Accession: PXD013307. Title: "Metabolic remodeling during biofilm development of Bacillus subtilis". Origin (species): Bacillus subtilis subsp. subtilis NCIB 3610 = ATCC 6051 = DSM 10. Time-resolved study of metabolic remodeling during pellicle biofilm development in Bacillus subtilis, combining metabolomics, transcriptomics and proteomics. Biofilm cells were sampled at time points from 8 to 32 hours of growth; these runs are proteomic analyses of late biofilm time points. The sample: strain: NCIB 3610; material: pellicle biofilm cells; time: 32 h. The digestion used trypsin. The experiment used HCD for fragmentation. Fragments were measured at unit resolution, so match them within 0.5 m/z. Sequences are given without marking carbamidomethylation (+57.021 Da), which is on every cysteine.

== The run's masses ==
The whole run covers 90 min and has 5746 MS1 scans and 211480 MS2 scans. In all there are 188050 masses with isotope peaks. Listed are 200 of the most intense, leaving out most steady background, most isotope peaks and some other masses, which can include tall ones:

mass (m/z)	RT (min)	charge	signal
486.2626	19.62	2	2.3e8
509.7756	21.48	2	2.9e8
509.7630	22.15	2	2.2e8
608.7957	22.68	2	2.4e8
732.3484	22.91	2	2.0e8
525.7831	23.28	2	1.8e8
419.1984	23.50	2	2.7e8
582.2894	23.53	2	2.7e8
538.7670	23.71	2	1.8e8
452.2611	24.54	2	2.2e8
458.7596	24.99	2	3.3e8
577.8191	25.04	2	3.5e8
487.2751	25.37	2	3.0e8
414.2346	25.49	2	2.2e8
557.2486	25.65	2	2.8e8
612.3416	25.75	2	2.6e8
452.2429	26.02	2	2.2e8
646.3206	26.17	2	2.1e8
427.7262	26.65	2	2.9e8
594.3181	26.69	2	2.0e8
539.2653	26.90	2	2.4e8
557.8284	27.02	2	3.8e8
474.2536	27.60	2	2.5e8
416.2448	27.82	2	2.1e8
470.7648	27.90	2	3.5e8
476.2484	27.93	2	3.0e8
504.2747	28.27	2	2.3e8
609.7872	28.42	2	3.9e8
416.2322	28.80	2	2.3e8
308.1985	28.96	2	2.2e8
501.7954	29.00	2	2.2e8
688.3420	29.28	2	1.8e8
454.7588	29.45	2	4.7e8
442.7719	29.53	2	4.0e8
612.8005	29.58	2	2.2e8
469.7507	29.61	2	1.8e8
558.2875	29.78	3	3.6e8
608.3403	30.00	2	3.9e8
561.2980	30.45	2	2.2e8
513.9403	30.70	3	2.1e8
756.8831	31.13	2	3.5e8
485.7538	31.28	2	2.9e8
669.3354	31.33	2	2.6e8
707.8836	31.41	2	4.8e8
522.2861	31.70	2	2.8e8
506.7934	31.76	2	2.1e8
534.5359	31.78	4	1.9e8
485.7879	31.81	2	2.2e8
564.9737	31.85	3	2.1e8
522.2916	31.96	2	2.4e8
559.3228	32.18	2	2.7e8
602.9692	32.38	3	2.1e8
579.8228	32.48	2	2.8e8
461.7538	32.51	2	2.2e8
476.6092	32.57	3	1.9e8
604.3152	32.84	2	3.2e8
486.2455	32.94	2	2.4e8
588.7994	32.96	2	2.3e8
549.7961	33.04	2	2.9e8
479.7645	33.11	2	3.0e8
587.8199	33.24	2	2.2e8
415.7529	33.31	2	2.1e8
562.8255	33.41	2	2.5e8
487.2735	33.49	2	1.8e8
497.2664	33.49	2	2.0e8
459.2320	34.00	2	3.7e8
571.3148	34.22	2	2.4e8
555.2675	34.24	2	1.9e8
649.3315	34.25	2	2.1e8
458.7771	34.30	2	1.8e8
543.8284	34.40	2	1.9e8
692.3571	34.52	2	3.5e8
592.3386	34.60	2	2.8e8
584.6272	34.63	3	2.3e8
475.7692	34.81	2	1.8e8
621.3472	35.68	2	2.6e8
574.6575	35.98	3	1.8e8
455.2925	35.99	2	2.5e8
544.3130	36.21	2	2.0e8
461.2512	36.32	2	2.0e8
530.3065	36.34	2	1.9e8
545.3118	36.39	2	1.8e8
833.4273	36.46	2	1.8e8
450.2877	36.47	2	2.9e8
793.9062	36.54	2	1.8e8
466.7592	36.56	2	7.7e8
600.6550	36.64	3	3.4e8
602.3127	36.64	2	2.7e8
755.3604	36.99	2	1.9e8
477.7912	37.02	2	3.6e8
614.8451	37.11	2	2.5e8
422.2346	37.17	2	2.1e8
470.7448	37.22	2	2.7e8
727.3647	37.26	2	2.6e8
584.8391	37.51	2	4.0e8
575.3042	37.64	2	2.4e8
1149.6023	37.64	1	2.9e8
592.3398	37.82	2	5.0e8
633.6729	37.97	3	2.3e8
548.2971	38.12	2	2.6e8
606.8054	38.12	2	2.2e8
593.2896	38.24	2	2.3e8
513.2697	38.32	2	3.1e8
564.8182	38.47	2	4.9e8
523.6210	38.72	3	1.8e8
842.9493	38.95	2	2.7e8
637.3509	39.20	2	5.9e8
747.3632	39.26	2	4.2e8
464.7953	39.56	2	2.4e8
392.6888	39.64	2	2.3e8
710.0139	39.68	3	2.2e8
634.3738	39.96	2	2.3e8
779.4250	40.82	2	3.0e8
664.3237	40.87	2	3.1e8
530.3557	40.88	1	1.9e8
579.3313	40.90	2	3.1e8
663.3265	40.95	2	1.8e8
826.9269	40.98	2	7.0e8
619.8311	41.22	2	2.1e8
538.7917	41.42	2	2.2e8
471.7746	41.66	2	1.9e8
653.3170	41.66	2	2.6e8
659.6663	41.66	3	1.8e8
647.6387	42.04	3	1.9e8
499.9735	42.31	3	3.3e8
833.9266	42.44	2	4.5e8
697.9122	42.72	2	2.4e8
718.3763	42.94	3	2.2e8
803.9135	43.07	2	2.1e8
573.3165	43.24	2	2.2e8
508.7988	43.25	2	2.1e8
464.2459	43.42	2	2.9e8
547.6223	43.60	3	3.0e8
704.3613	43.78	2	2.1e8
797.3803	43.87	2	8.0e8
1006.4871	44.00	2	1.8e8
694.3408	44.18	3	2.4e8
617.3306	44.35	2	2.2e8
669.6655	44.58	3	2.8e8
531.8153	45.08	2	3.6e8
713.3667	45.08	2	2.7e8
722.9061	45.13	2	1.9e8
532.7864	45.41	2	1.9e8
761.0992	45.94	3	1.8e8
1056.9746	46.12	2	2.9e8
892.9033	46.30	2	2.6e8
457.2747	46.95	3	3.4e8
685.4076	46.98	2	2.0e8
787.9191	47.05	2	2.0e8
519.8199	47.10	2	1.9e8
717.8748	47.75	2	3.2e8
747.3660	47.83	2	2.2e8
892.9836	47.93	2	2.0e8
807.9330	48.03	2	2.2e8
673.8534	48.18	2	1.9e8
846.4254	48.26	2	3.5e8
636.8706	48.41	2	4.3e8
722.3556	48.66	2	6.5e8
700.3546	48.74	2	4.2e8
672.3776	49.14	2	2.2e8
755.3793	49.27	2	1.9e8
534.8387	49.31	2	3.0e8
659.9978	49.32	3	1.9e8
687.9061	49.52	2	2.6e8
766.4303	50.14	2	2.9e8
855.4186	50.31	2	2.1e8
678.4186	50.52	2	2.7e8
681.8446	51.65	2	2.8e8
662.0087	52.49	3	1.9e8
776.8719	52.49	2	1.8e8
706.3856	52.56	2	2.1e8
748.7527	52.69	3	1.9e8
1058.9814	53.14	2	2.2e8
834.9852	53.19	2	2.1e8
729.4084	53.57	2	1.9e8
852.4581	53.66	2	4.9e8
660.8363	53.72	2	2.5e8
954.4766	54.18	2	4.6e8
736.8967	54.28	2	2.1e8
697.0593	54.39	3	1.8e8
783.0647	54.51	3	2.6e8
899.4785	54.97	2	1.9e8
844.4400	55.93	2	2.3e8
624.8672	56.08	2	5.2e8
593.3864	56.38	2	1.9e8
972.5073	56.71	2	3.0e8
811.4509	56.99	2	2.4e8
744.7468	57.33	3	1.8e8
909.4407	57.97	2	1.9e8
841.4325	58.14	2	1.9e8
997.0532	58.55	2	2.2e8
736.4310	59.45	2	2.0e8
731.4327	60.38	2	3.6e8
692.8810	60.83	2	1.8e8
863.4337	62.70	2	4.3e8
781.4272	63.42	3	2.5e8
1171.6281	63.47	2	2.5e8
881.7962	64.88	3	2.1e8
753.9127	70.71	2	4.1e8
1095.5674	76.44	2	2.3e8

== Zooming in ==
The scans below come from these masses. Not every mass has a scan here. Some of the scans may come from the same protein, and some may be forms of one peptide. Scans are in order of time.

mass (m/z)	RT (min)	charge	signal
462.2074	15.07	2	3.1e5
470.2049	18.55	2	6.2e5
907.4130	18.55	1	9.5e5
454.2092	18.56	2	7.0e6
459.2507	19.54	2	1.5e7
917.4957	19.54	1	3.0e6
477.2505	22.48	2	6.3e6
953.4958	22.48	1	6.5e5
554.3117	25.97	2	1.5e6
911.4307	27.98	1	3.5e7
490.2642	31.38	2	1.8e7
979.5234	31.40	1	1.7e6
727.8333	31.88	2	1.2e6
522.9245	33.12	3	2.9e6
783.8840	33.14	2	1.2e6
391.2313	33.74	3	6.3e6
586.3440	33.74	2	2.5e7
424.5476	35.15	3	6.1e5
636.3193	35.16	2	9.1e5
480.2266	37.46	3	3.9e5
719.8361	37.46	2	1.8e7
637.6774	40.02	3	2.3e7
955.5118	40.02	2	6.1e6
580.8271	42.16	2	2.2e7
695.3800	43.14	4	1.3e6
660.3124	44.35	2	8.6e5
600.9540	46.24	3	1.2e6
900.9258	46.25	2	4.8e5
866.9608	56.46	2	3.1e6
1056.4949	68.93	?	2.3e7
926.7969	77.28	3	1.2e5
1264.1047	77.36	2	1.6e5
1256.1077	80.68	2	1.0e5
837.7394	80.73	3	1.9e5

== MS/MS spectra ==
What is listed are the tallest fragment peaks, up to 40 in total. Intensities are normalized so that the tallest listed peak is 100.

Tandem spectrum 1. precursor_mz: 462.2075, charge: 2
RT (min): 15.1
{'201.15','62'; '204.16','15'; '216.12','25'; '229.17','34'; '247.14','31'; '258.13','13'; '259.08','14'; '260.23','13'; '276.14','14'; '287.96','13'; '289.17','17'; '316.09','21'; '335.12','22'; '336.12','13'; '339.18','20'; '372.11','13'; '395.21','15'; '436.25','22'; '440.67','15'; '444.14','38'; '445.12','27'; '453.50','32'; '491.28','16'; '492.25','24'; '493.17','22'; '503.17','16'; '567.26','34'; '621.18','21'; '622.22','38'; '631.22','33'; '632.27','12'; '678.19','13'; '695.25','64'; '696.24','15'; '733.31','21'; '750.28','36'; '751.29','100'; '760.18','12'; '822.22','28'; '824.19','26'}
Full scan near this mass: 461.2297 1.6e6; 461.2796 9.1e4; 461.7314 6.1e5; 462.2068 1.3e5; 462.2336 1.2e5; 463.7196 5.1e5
Assigned peaks: 289.17 is y2 +NR; 436.25 is y3 +M(+15.99); 567.26 is y4 +M; 695.25 is y5 +Q; 229.17 is b2 +VE; 339.18 is b3-H2O; 201.15 is a2; 453.50 is precursor-H2O^2; 696.24 is y5 M+1
Possible peptides:
#1 VEQMM(+15.99)NR, strong, 95%
Protein: Glycine betaine/carnitine/choline transport ATP-binding protein OpuCA (opuCA, O34992)

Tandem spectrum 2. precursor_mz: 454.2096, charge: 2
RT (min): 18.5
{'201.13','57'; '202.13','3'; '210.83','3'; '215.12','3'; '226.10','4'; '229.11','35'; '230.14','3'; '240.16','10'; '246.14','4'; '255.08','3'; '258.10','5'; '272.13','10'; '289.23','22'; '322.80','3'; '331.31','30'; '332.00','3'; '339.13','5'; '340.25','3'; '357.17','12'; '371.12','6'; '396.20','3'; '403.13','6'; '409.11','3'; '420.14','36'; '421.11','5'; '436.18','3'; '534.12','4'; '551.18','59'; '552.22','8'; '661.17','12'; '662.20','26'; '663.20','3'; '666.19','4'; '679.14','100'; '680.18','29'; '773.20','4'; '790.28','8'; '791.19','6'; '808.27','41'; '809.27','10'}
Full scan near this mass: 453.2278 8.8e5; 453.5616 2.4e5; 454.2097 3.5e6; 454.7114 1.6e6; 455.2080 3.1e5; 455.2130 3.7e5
Relative to scan 1, the neutral mass is about 16.00 Da lighter. Shared peaks include scan 1's b2 and y2. Shifted by that mass: scan 1's y3 to 420.14, y4 to 551.18, y5 to 679.14.
Assigned peaks: 289.23 is y2 +NR; 420.14 is y3 +M; 551.18 is y4 +M; 679.14 is y5 +Q; 808.27 is y6 +E; 229.11 is b2 +VE; 357.17 is b3 +Q; 272.13 is y2-NH3; 403.13 is y3-NH3; 534.12 is y4-NH3; 662.20 is y5-NH3; 790.28 is y6-H2O; 339.13 is b3-H2O; 201.13 is a2; 421.11 is y3 M+1; 552.22 is y4 M+1; 663.20 is y5-NH3 M+1; 680.18 is y5 M+1; 809.27 is y6 M+1
Possible peptides:
#1 VEQMMNR, very strong, 99%
Protein: Glycine betaine/carnitine/choline transport ATP-binding protein OpuCA (opuCA, O34992)

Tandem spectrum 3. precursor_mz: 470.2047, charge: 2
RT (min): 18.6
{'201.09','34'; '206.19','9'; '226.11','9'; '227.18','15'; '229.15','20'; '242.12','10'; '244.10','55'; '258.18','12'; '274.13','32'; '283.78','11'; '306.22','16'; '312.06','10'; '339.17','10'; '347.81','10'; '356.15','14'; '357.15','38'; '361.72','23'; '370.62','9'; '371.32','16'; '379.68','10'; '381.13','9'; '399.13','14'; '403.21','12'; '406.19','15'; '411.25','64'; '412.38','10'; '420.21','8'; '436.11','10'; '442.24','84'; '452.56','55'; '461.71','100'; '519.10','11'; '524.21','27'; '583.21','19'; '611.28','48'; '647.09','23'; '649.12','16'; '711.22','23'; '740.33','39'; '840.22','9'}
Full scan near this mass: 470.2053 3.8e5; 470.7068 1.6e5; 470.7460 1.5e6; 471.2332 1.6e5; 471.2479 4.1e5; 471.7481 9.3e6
Compared with scan 1, the neutral mass is about 15.99 Da heavier. Shared peaks include scan 1's b2 and y3. Shifted by that mass: that scan's y4 to 583.21, y5 to 711.22.
Assigned peaks: 436.11 is y3 +M(+15.99)NR; 583.21 is y4 +M(+15.99); 711.22 is y5 +Q; 356.15 is y5^2; 840.22 is y6 +E; 229.15 is b2 +VE; 357.15 is b3 +Q; 339.17 is b3-H2O; 201.09 is a2
Possible peptides:
#1 VEQM(+15.99)M(+15.99)NR, strong, 95%
Protein: Glycine betaine/carnitine/choline transport ATP-binding protein OpuCA (opuCA, O34992)

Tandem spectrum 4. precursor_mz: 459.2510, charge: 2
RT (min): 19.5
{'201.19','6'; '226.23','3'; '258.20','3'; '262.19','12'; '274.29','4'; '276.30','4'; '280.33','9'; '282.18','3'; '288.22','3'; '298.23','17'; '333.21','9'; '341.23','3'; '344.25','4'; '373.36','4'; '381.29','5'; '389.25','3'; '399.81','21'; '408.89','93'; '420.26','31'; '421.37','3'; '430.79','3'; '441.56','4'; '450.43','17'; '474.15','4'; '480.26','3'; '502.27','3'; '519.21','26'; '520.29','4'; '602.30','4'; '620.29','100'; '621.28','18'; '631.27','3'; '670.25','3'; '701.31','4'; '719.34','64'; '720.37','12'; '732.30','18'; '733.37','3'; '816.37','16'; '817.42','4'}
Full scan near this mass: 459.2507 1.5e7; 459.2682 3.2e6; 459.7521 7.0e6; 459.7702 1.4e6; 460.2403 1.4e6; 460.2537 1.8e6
Assigned peaks: 262.19 is y2 +DK; 333.21 is y3 +A; 420.26 is y4 +S; 519.21 is y5 +V; 620.29 is y6 +T; 719.34 is y7 +V; 816.37 is y8 +P; 408.89 is y8^2; 298.23 is b3 +TPV; 502.27 is y5-NH3; 602.30 is y6-H2O; 701.31 is y7-H2O; 399.81 is y8-H2O^2; 280.33 is b3-H2O; 381.29 is b4-H2O; 480.26 is b5-H2O; 450.43 is precursor-H2O^2; 421.37 is y4 M+1; 520.29 is y5 M+1; 621.28 is y6 M+1; 720.37 is y7 M+1; 817.42 is y8 M+1
Possible peptides:
#1 TPVTVSADK, very strong, 99%
Protein: Glycine betaine/carnitine/choline transport ATP-binding protein OpuCA (opuCA, O34992)

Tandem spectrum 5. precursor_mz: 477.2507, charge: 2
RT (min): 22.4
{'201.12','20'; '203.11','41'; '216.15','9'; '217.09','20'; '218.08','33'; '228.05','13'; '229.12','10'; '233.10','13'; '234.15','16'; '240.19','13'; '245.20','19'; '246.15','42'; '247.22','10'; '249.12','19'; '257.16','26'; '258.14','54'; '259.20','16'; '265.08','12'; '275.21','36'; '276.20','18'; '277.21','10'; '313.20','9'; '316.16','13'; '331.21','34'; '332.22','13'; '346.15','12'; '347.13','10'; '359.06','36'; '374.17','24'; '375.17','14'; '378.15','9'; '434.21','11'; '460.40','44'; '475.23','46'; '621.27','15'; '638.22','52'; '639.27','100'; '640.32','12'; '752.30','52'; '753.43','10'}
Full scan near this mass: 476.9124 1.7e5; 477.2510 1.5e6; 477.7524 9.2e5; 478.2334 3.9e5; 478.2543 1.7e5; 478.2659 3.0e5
Assigned peaks: 275.21 is y2 +QK; 374.17 is y3 +V; 475.23 is y4 +T; 638.22 is y5 +Y; 203.11 is b2 +SD; 316.16 is b3 +I; 257.16 is y2-H2O; 621.27 is y5-NH3
Possible peptides:
#1 SDIYTVQK, very strong, 99%
Protein: Glycine betaine/carnitine/choline transport ATP-binding protein OpuCA (opuCA, O34992)

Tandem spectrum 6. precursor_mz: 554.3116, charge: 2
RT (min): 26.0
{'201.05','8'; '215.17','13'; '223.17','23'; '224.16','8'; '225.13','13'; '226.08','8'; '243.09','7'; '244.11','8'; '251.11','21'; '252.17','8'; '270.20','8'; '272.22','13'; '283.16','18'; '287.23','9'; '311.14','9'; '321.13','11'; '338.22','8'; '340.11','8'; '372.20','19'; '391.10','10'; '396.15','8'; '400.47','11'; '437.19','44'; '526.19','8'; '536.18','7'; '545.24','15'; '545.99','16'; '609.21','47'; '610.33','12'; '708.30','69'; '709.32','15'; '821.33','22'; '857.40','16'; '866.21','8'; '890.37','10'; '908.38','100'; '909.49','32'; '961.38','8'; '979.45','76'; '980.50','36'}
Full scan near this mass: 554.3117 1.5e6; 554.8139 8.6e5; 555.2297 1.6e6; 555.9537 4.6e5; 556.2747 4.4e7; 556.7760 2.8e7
Assigned peaks: 338.22 is y2 +YR; 437.19 is y3 +V; 609.21 is y5 +GD; 708.30 is y6 +V; 821.33 is y7 +I; 908.38 is y8 +S; 979.45 is y9 +A; 287.23 is b3 +KAS; 321.13 is y2-NH3; 890.37 is y8-H2O; 961.38 is y9-H2O; 270.20 is b3-NH3; 372.20 is a4; 545.24 is precursor-H2O^2; 610.33 is y5 M+1; 709.32 is y6 M+1; 909.49 is y8 M+1; 980.50 is y9 M+1
Possible peptides:
#1 KASIVGDVYR, very strong, 99%
Protein: Glycine betaine/carnitine/choline transport ATP-binding protein OpuCA (opuCA, O34992)

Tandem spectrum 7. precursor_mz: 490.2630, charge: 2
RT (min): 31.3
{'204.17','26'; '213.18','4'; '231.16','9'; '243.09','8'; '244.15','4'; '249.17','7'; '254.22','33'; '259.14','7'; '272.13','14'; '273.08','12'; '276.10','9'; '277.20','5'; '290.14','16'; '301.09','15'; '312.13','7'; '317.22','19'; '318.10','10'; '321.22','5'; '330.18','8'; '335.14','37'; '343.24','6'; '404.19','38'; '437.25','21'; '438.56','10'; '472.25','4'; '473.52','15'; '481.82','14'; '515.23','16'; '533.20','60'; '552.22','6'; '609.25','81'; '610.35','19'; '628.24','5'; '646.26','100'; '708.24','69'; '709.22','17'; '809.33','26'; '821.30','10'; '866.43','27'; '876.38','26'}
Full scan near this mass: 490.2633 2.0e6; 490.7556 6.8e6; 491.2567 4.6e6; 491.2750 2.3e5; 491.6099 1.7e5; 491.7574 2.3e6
Against scan 6, the neutral mass is about 128.10 Da lighter. Shared peaks include scan 6's y3, y5, y6 and y7.
Assigned peaks: 437.25 is y3 +VYR; 552.22 is y4 +D; 609.25 is y5 +G; 708.24 is y6 +V; 821.30 is y7 +I; 272.13 is b3 +ASI; 321.22 is y2-NH3; 254.22 is b3-H2O; 343.24 is a4; 515.23 is a6; 610.35 is y5 M+1; 709.22 is y6 M+1
Possible peptides:
#1 ASIVGDVYR, very strong, 99%
Protein: Glycine betaine/carnitine/choline transport ATP-binding protein OpuCA (opuCA, O34992)

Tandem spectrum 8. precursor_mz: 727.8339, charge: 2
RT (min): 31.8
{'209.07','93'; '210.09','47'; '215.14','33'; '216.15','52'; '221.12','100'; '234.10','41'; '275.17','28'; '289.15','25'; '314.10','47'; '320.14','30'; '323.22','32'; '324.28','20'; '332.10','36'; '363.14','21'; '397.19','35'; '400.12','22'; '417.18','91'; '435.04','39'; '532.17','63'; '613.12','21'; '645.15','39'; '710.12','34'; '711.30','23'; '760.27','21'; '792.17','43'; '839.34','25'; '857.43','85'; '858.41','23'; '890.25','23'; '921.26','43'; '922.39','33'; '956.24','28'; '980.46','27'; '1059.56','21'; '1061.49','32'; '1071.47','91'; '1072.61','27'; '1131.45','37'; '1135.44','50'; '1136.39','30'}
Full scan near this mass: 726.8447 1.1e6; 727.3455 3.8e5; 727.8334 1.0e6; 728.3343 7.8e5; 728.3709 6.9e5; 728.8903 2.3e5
Assigned peaks: 289.15 is y2 +NR; 417.18 is y3 +Q; 532.17 is y4 +D; 645.15 is y5 +I; 792.17 is y6 +M(+15.99); 921.26 is y7 +E; 1135.44 is y9 +DV; 221.12 is b2 +GY; 320.14 is b3 +V; 435.04 is b4 +D; 400.12 is y3-NH3; 1136.39 is y9 M+1
Possible peptides:
#1 GYVDVEM(+15.99)IDQNR, very strong, 99%
Protein: Glycine betaine/carnitine/choline transport ATP-binding protein OpuCA (opuCA, O34992)

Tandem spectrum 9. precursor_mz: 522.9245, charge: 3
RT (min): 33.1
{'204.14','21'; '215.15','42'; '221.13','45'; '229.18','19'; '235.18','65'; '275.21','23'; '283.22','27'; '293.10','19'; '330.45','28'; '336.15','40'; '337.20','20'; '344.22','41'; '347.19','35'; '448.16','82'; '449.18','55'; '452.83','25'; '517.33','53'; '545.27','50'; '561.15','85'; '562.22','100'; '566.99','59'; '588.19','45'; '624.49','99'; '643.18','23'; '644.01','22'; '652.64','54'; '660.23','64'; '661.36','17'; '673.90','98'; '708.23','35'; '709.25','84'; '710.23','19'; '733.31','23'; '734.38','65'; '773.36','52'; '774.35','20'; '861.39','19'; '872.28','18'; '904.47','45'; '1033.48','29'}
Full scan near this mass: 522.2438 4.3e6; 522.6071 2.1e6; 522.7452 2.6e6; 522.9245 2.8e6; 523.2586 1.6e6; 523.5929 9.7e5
Relative to scan 8, the neutral mass is about 112.10 Da heavier. Shared peaks include that scan's b2. Moved by the same mass: that scan's y6 to 904.47 (y7 here), y7 to 1033.48 (y8 here).
Assigned peaks: 545.27 is y4; 660.23 is y5 +D; 773.36 is y6 +I; 904.47 is y7 +M; 452.83 is y7^2; 1033.48 is y8 +E; 517.33 is y8^2; 566.99 is y9^2 +V; 624.49 is y10^2 +D; 673.90 is y11^2 +V; 221.13 is b2 +GY; 661.36 is y5 M+1; 774.35 is y6 M+1
Possible peptides:
#1 GYVDVEMIDQNRK, very strong, 99%
Protein: Glycine betaine/carnitine/choline transport ATP-binding protein OpuCA (opuCA, O34992)

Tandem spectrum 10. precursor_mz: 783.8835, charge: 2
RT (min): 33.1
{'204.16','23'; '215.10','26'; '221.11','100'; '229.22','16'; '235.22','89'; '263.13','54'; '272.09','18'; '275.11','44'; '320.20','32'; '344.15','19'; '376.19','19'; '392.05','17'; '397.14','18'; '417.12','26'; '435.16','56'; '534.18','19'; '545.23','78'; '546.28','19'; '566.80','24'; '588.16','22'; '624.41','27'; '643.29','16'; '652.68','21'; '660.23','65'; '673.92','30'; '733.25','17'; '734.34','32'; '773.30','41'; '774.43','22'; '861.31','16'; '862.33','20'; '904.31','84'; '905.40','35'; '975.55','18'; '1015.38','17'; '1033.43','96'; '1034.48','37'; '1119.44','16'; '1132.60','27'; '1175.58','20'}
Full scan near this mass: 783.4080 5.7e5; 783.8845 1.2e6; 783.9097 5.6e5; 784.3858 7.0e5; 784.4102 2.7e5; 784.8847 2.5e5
Same neutral mass as scan 9, at another charge and at about the same time. The peaks in common include that scan's y4, y5, y6, y7, y8, y9^2, y10^2 and y11^2.
Assigned peaks: 545.23 is y4; 660.23 is y5 +D; 773.30 is y6 +I; 904.31 is y7 +M; 1033.43 is y8 +E; 1132.60 is y9 +V; 566.80 is y9^2; 624.41 is y10^2 +D; 673.92 is y11^2 +V; 221.11 is b2 +GY; 320.20 is b3 +V; 435.16 is b4 +D; 534.18 is b5 +V; 643.29 is y5-NH3; 1015.38 is y8-H2O; 417.12 is y3 or b4-H2O; 546.28 is y4 M+1; 774.43 is y6 M+1; 905.40 is y7 M+1; 1034.48 is y8 M+1
Possible peptides:
#1 GYVDVEMIDQNRK, very strong, 99%
Protein: Glycine betaine/carnitine/choline transport ATP-binding protein OpuCA (opuCA, O34992)

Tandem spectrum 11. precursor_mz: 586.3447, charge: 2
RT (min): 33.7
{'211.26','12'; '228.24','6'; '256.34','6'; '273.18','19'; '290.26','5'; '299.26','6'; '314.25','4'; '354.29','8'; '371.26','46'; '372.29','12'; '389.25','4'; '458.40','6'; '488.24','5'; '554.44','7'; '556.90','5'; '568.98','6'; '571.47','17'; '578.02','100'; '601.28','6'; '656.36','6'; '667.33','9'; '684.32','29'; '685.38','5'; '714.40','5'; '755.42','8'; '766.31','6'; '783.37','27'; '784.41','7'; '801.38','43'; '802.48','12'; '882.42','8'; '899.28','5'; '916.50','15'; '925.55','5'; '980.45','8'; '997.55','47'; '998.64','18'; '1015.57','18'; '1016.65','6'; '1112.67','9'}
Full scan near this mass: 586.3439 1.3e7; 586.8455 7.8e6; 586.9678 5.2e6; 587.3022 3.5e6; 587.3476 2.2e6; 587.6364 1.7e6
Assigned peaks: 290.26 is y2 +DR; 389.25 is y3 +V; 488.24 is y4 +V; 601.28 is y5 +L; 714.40 is y6 +L; 801.38 is y7 +S; 916.50 is y8 +D; 1015.57 is y9 +V; 256.34 is b2 +RV; 371.26 is b3 +D; 458.40 is b4 +S; 571.47 is b5 +L; 684.32 is b6 +L; 783.37 is b7 +V; 882.42 is b8 +V; 997.55 is b9 +D; 273.18 is y2-NH3; 354.29 is b3-NH3; 554.44 is b5-NH3; 667.33 is b6-NH3; 766.31 is b7-NH3; 980.45 is b9-NH3; 228.24 is a2; 656.36 is a6; 755.42 is a7; 372.29 is b3 M+1; 685.38 is b6 M+1; 802.48 is y7 M+1; 998.64 is b9 M+1; 1016.65 is y9 M+1
Possible peptides:
#1 RVDSLLVVDR, very strong, 99%
Protein: Glycine betaine/carnitine/choline transport ATP-binding protein OpuCA (opuCA, O34992)

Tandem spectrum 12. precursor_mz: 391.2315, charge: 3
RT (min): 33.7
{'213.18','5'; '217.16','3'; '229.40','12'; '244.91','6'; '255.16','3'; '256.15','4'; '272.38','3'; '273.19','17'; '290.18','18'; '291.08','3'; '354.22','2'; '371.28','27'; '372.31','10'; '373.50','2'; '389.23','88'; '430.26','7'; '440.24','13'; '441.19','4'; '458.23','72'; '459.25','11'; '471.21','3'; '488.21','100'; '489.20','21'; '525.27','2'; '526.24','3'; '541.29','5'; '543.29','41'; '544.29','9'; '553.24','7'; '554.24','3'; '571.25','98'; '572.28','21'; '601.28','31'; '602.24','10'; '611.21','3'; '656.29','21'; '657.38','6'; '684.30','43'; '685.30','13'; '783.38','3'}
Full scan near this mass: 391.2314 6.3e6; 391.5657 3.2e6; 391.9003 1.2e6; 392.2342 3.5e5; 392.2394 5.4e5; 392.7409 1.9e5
Same neutral mass as scan 11, at another charge and at about the same time. The peaks in common include scan 11's b4, b5, b6, b7, y2, y3, y4 and y5.
Assigned peaks: 290.18 is y2 +DR; 389.23 is y3 +V; 488.21 is y4 +V; 601.28 is y5 +L; 256.15 is b2 +RV; 458.23 is b4 +DS; 571.25 is b5 +L; 684.30 is b6 +L; 783.38 is b7 +V; 471.21 is y4-NH3; 354.22 is b3-NH3; 440.24 is b4-H2O; 553.24 is b5-H2O; 371.28 is b3 or y3-H2O; 459.25 is b4 M+1; 489.20 is y4 M+1; 572.28 is b5 M+1; 602.24 is y5 M+1; 685.30 is b6 M+1
Possible peptides:
#1 RVDSLLVVDR, very strong, 99%
Protein: Glycine betaine/carnitine/choline transport ATP-binding protein OpuCA (opuCA, O34992)

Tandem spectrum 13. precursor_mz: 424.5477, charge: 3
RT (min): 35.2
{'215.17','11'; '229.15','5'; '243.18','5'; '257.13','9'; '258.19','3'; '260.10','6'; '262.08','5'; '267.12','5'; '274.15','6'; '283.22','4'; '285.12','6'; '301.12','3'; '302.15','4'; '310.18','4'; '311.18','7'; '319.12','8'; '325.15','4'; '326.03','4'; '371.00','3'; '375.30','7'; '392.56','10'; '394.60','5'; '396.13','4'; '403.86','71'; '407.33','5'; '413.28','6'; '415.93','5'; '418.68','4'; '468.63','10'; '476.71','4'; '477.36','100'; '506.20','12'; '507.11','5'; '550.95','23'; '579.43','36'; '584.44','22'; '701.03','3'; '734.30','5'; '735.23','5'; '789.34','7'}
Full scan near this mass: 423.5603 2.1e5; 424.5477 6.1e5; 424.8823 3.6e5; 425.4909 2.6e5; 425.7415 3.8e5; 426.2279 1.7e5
Assigned peaks: 506.20 is y4; 403.86 is y7^2 +GSR; 477.36 is y8^2 +F; 550.95 is y9^2 +F; 579.43 is y10^2 +G; 319.12 is b3 +NGF; 301.12 is b3-H2O; 468.63 is y8-H2O^2 or y8-NH3^2; 507.11 is y4 M+1
Possible peptides:
#1 NGFFGSRPFSR, very strong, 99%
Protein: Uracil-DNA glycosylase (ung, P39615)

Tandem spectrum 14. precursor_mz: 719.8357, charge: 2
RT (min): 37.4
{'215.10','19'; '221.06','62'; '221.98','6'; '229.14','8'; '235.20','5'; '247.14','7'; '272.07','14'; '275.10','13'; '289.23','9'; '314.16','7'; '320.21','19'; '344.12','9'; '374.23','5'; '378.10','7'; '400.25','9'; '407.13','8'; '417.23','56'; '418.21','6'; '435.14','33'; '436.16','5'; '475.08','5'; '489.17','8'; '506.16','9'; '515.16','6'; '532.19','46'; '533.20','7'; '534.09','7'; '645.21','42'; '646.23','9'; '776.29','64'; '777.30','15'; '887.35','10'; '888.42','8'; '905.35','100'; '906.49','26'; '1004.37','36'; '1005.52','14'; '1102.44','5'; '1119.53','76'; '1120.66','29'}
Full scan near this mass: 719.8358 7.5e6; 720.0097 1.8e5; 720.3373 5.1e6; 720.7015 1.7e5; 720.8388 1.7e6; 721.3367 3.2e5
Compared with scan 8, the neutral mass is about 16.00 Da lighter. The peaks in common include scan 8's b2, b3, b4, y2, y3, y4 and y5. Shifted by that mass: that scan's y6 to 776.29, y7 to 905.35, y9 to 1119.53.
Assigned peaks: 289.23 is y2 +NR; 417.23 is y3 +Q; 532.19 is y4 +D; 645.21 is y5 +I; 776.29 is y6 +M; 905.35 is y7 +E; 1004.37 is y8 +V; 1119.53 is y9 +D; 221.06 is b2 +GY; 320.21 is b3 +V; 435.14 is b4 +D; 534.09 is b5 +V; 272.07 is y2-NH3; 400.25 is y3-NH3; 515.16 is y4-NH3; 887.35 is y7-H2O; 1102.44 is y9-NH3; 407.13 is a4; 506.16 is a5; 418.21 is y3 M+1; 436.16 is b4 M+1; 533.20 is y4 M+1; 646.23 is y5 M+1; 777.30 is y6 M+1; 906.49 is y7 M+1; 1005.52 is y8 M+1; 1120.66 is y9 M+1
Possible peptides:
#1 GYVDVEMIDQNR, very strong, 99%
Protein: Glycine betaine/carnitine/choline transport ATP-binding protein OpuCA (opuCA, O34992)

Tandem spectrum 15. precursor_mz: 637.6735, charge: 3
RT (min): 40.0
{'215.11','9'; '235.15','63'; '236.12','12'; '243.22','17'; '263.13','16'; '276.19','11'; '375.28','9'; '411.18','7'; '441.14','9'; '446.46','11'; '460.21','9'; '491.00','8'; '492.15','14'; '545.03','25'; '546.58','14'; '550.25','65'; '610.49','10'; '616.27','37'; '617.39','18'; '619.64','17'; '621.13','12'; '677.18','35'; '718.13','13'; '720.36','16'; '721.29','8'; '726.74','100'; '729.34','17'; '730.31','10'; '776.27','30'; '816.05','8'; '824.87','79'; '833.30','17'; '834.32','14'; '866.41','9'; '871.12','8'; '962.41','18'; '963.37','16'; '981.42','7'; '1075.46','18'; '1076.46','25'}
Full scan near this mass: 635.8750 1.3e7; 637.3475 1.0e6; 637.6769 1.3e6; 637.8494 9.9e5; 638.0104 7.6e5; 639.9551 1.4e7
Assigned peaks: 276.19 is y2 +TR; 375.28 is y3 +V; 545.03 is y5 +GI; 616.27 is y6 +A; 729.34 is y7 +L; 866.41 is y8 +H; 981.42 is y9 +N(+0.98); 491.00 is y9^2; 619.64 is y11^2 +EQ; 677.18 is y12^2 +D; 726.74 is y13^2 +V; 776.27 is y14^2 +V; 824.87 is y15^2 +P; 550.25 is y15^3; 263.13 is b2 +YV; 816.05 is y15-H2O^2; 441.14 is b4-H2O; 235.15 is a2; 617.39 is y6 M+1; 730.31 is y7 M+1
Possible peptides:
#1 YVPVVDEQN(+0.98)HLAGIVTR, moderate, 70%
#2 YVPVVDEQ(+0.98)NHLAGIVTR, very weak, 20%
Protein: Glycine betaine/carnitine/choline transport ATP-binding protein OpuCA (opuCA, O34992)

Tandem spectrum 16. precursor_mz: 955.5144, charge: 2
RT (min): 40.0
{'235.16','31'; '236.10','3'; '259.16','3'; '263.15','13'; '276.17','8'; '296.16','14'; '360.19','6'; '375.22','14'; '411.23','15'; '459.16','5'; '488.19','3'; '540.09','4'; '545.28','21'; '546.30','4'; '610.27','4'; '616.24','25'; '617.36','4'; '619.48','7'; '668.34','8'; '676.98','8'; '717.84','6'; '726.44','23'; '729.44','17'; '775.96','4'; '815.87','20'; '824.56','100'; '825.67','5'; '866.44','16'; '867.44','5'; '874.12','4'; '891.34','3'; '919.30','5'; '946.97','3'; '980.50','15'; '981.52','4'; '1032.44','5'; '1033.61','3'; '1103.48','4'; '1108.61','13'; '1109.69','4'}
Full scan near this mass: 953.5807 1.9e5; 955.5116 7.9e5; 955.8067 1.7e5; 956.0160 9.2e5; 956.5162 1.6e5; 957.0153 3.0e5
Assigned peaks: 276.17 is y2 +TR; 375.22 is y3 +V; 488.19 is y4 +I; 545.28 is y5 +G; 616.24 is y6 +A; 729.44 is y7 +L; 866.44 is y8 +H; 980.50 is y9 +N; 1108.61 is y10 +Q; 619.48 is y11^2 +E; 676.98 is y12^2 +D; 726.44 is y13^2 +V; 775.96 is y14^2 +V; 824.56 is y15^2 +P; 874.12 is y16^2 +V; 263.15 is b2 +YV; 360.19 is b3 +P; 459.16 is b4 +V; 259.16 is y2-NH3; 610.27 is y11-H2O^2; 235.16 is a2; 546.30 is y5 M+1; 617.36 is y6 M+1; 867.44 is y8 M+1; 981.52 is y9 M+1; 1109.69 is y10 M+1
Possible peptides:
#1 YVPVVDEQNHLAGIVTR, very strong, 99%
Protein: Glycine betaine/carnitine/choline transport ATP-binding protein OpuCA (opuCA, O34992)

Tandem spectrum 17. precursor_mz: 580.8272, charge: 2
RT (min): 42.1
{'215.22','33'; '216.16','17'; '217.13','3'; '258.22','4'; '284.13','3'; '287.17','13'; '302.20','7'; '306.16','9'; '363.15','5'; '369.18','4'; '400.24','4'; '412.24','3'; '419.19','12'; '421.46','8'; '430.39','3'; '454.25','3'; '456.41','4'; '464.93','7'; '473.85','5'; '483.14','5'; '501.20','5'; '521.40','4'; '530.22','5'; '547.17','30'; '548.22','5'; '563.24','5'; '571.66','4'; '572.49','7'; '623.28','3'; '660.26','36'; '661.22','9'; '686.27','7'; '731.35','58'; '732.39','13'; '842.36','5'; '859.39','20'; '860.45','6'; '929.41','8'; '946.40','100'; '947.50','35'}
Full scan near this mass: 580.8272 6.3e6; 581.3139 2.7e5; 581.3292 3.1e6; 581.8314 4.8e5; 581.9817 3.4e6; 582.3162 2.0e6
Assigned peaks: 306.16 is y2 +MR; 419.19 is y3 +L; 547.17 is y4 +Q; 660.26 is y5 +I; 731.35 is y6 +A; 859.39 is y7 +Q; 946.40 is y8 +S; 473.85 is y8^2; 215.22 is b2 +TL; 302.20 is b3 +S; 501.20 is b5 +QA; 842.36 is y7-NH3; 929.41 is y8-NH3; 284.13 is b3-H2O; 412.24 is b4-H2O; 483.14 is b5-H2O; 548.22 is y4 M+1; 661.22 is y5 M+1; 732.39 is y6 M+1; 860.45 is y7 M+1; 947.50 is y8 M+1
Possible peptides:
#1 TLSQAIQLMR, very strong, 99%
Protein: Glycine betaine/carnitine/choline transport ATP-binding protein OpuCA (opuCA, O34992)

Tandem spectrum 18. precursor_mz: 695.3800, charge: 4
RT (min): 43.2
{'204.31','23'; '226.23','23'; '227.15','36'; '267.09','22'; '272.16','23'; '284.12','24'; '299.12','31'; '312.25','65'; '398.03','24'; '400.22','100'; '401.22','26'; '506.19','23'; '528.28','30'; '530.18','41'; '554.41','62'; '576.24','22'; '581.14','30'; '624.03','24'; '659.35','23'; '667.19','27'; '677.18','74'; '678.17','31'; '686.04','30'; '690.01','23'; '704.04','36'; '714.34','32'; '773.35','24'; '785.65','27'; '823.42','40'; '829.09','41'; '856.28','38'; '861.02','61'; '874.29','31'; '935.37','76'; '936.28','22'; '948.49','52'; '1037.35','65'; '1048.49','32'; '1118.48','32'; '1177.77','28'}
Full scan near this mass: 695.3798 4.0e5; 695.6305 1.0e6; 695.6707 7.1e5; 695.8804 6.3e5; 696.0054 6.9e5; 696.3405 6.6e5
Assigned peaks: 400.22 is y4; 528.28 is y5 +K; 714.34 is y7 +SV; 948.49 is y9 +SF; 1118.48 is y11 +GL; 624.03 is y12^2 +Q; 659.35 is y13^2 +A; 829.09 is y17^2; 1177.77 is y23^2; 785.65 is y23^3; 823.42 is y24^3 +L; 861.02 is y25^3 +I; 312.25 is b3 +VVI; 667.19 is b13^2; 284.12 is a3; 401.22 is y4 M+1
Possible peptides:
#1 VVILGQDPYHGPGQAQGLSFSVKPGVK, strong, 90%
Protein: Uracil-DNA glycosylase (ung, P39615)

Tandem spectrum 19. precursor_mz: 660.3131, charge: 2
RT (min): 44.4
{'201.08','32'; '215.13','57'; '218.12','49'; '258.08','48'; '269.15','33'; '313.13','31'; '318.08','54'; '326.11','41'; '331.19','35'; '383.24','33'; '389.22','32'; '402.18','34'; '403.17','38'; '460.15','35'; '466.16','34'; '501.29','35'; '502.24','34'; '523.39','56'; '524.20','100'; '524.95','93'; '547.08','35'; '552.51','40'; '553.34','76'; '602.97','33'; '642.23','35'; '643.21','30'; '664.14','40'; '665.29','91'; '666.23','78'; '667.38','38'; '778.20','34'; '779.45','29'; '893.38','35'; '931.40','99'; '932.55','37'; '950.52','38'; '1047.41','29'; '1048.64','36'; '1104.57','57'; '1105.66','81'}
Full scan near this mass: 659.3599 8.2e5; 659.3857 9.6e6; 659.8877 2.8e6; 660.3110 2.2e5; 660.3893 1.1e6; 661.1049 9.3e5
Assigned peaks: 931.40 is y7; 466.16 is y7^2; 318.08 is b3 +MGE; 389.22 is b4 +A; 402.18 is y3-H2O; 932.55 is y7 M+1
Possible peptides:
#1 MGEAPIDWCIK, weak, 60%
Protein: Uracil-DNA glycosylase (ung, P39615), if the peptide is right

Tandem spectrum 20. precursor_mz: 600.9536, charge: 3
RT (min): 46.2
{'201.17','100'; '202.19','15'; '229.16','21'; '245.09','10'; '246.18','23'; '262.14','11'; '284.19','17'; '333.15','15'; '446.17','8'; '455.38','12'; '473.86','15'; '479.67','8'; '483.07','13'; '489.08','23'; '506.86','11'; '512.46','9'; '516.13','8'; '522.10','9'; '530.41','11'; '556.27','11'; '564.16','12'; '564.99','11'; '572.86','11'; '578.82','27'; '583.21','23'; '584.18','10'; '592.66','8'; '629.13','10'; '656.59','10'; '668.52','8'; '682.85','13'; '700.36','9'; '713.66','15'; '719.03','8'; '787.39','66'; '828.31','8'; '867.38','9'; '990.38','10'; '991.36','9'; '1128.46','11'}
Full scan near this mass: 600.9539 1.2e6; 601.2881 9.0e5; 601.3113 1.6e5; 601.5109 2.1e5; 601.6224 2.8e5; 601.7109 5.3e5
Assigned peaks: 246.18 is y2 +VK; 990.38 is y8; 564.16 is y9^2 +H; 656.59 is y11^2 +AL; 713.66 is y12^2 +N; 229.16 is b2 +DI; 828.31 is b14^2; 572.86 is b10-H2O^2; 201.17 is a2
Possible peptides:
#1 DIFNALHYTSYDDVK, very strong, 99%
Protein: Uracil-DNA glycosylase (ung, P39615)

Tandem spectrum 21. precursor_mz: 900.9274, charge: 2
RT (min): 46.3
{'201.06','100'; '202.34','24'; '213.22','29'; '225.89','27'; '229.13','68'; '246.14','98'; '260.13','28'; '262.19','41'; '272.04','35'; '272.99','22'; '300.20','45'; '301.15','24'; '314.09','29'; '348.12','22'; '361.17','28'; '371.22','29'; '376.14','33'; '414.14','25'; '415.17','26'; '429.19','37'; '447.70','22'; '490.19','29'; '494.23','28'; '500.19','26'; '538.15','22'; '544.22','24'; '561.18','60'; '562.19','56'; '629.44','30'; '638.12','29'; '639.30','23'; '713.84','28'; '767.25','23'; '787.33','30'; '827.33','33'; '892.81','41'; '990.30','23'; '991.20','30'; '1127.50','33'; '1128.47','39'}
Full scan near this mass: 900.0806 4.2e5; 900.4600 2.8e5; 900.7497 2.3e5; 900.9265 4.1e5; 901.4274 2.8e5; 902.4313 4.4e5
The same neutral mass as scan 20, in a different charge state and at about the same time. The peaks in common include that scan's b2, y2 and y8.
Assigned peaks: 246.14 is y2 +VK; 361.17 is y3 +D; 639.30 is y5 +YD; 827.33 is y7 +TS; 414.14 is y7^2; 990.30 is y8 +Y; 1127.50 is y9 +H; 787.33 is y13^2; 229.13 is b2 +DI; 376.14 is b3 +F; 490.19 is b4 +N; 561.18 is b5 +A; 544.22 is b5-NH3; 201.06 is a2; 348.12 is a3
Possible peptides:
#1 DIFNALHYTSYDDVK, very strong, 99%
Protein: Uracil-DNA glycosylase (ung, P39615)

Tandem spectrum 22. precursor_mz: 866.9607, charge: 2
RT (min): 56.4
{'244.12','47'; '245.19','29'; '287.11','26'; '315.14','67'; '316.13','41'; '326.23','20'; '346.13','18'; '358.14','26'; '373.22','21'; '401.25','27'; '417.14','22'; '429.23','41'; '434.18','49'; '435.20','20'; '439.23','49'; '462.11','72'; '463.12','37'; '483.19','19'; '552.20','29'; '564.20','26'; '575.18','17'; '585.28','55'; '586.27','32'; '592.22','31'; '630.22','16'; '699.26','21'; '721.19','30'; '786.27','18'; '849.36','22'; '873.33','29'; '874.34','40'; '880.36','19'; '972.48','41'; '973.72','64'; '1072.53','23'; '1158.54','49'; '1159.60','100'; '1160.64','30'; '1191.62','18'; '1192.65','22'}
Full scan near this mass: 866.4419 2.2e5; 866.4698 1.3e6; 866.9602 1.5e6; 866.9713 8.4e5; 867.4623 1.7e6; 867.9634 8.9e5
Assigned peaks: none made
Possible peptides: no confident match

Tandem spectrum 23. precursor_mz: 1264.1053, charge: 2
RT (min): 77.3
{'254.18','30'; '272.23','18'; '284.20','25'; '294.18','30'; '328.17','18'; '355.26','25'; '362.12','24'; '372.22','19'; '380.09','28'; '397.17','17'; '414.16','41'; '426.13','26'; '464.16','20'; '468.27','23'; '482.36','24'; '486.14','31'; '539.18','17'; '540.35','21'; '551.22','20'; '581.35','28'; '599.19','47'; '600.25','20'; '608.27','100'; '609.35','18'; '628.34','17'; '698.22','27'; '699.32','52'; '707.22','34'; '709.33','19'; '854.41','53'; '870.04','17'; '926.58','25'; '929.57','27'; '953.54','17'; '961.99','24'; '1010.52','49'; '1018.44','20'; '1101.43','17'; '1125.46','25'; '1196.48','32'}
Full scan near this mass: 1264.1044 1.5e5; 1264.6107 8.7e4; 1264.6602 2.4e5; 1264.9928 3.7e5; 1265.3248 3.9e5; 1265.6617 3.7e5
Assigned peaks: 380.09 is y3 +M(+15.99)TI; 272.23 is b3 +ASL; 486.14 is b5 +VD; 599.19 is b6 +I; 698.22 is b7 +V; 362.12 is y3-H2O; 254.18 is b3-H2O; 468.27 is b5-H2O; 581.35 is b6-H2O; 600.25 is b6 M+1
Possible peptides:
#1 ASLVDIVYDSIWGDEENQLM(+15.99)TI, weak, 60%
Protein: Glycine betaine/carnitine/choline transport ATP-binding protein OpuCA (opuCA, O34992), if the peptide is right

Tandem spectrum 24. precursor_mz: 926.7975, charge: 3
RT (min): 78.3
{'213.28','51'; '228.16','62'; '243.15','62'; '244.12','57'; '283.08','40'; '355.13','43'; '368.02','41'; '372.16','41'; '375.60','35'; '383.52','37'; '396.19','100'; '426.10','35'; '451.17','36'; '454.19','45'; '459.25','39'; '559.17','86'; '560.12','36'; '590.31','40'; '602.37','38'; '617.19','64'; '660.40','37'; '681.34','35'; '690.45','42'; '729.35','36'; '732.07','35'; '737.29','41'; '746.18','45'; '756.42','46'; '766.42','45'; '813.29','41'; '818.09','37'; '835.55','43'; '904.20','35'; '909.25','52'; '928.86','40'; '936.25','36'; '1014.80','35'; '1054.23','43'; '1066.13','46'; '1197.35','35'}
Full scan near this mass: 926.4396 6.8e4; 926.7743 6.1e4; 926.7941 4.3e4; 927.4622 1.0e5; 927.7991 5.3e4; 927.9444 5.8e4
Assigned peaks: none made
Possible peptides: unassigned

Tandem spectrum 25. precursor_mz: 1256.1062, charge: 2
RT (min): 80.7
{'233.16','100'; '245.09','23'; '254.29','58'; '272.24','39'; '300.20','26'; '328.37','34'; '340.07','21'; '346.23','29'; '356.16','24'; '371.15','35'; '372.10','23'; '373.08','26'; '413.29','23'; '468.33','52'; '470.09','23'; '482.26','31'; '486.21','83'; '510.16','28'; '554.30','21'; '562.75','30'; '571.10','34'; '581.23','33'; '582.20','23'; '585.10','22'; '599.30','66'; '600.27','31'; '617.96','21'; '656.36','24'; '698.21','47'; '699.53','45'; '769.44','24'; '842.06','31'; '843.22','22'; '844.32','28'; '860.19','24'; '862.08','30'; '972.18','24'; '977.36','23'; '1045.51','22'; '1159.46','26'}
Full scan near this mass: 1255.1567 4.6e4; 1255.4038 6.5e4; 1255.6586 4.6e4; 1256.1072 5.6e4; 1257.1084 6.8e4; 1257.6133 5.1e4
Assigned peaks: 233.16 is y2 +TI; 977.36 is y8; 272.24 is b3 +ASL; 371.15 is b4 +V; 486.21 is b5 +D; 599.30 is b6 +I; 346.23 is y3-H2O; 581.23 is b6-H2O; 1045.51 is b10-H2O; 600.27 is b6 M+1
Possible peptides:
#1 ASLVDIVYDSIWGDEENQLMTI, strong, 90%
Protein: Glycine betaine/carnitine/choline transport ATP-binding protein OpuCA (opuCA, O34992)

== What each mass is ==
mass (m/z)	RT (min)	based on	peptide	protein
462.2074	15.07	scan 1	VEQMM(+15.99)NR	opuCA
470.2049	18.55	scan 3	VEQM(+15.99)M(+15.99)NR	opuCA
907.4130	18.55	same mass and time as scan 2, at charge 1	VEQMMNR	opuCA
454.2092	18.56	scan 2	VEQMMNR	opuCA
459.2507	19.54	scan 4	TPVTVSADK	opuCA
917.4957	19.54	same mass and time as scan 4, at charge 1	TPVTVSADK	opuCA
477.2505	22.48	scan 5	SDIYTVQK	opuCA
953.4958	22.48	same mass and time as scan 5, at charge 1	SDIYTVQK	opuCA
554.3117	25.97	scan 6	KASIVGDVYR	opuCA
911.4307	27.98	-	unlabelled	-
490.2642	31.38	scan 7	ASIVGDVYR	opuCA
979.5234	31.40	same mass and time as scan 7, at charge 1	ASIVGDVYR	opuCA
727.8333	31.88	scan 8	GYVDVEM(+15.99)IDQNR	opuCA
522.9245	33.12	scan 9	GYVDVEMIDQNRK	opuCA
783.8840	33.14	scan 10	GYVDVEMIDQNRK	opuCA
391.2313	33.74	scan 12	RVDSLLVVDR	opuCA
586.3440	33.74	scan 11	RVDSLLVVDR	opuCA
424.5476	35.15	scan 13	NGFFGSRPFSR	ung
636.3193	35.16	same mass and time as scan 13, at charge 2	NGFFGSRPFSR	ung
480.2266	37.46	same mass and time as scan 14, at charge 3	GYVDVEMIDQNR	opuCA
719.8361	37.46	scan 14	GYVDVEMIDQNR	opuCA
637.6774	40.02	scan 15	YVPVVDEQN(+0.98)HLAGIVTR (site uncertain)	opuCA
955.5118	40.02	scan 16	YVPVVDEQNHLAGIVTR	opuCA
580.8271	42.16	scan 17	TLSQAIQLMR	opuCA
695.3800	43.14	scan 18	VVILGQDPYHGPGQAQGLSFSVKPGVK	ung
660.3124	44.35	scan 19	MGEAPIDWCIK (uncertain)	ung, if the peptide is right
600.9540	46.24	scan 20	DIFNALHYTSYDDVK	ung
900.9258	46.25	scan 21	DIFNALHYTSYDDVK	ung
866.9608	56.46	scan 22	unlabelled	-
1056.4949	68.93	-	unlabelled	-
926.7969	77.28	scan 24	unlabelled	-
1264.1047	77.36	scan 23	ASLVDIVYDSIWGDEENQLM(+15.99)TI (uncertain)	opuCA, if the peptide is right
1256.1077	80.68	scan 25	ASLVDIVYDSIWGDEENQLMTI	opuCA
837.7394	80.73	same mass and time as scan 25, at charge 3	ASLVDIVYDSIWGDEENQLMTI	opuCA

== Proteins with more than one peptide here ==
- Scans 1, 2, 3, 4, 5, 6, 7, 8, 9, 10, 11, 12, 14, 15, 16, 17 and 25: 11 peptides of Glycine betaine/carnitine/choline transport ATP-binding protein OpuCA (opuCA, O34992). These scans cover residues 251-276, 279-288, 294-324 and 342-380 of its 380 residues. Scan 23 may belong here too.
- Scans 13, 18, 20 and 21: 3 peptides of Uracil-DNA glycosylase (ung, P39615). These scans cover residues 44-85 and 195-205 of its 225 residues. Scan 19 may belong here too.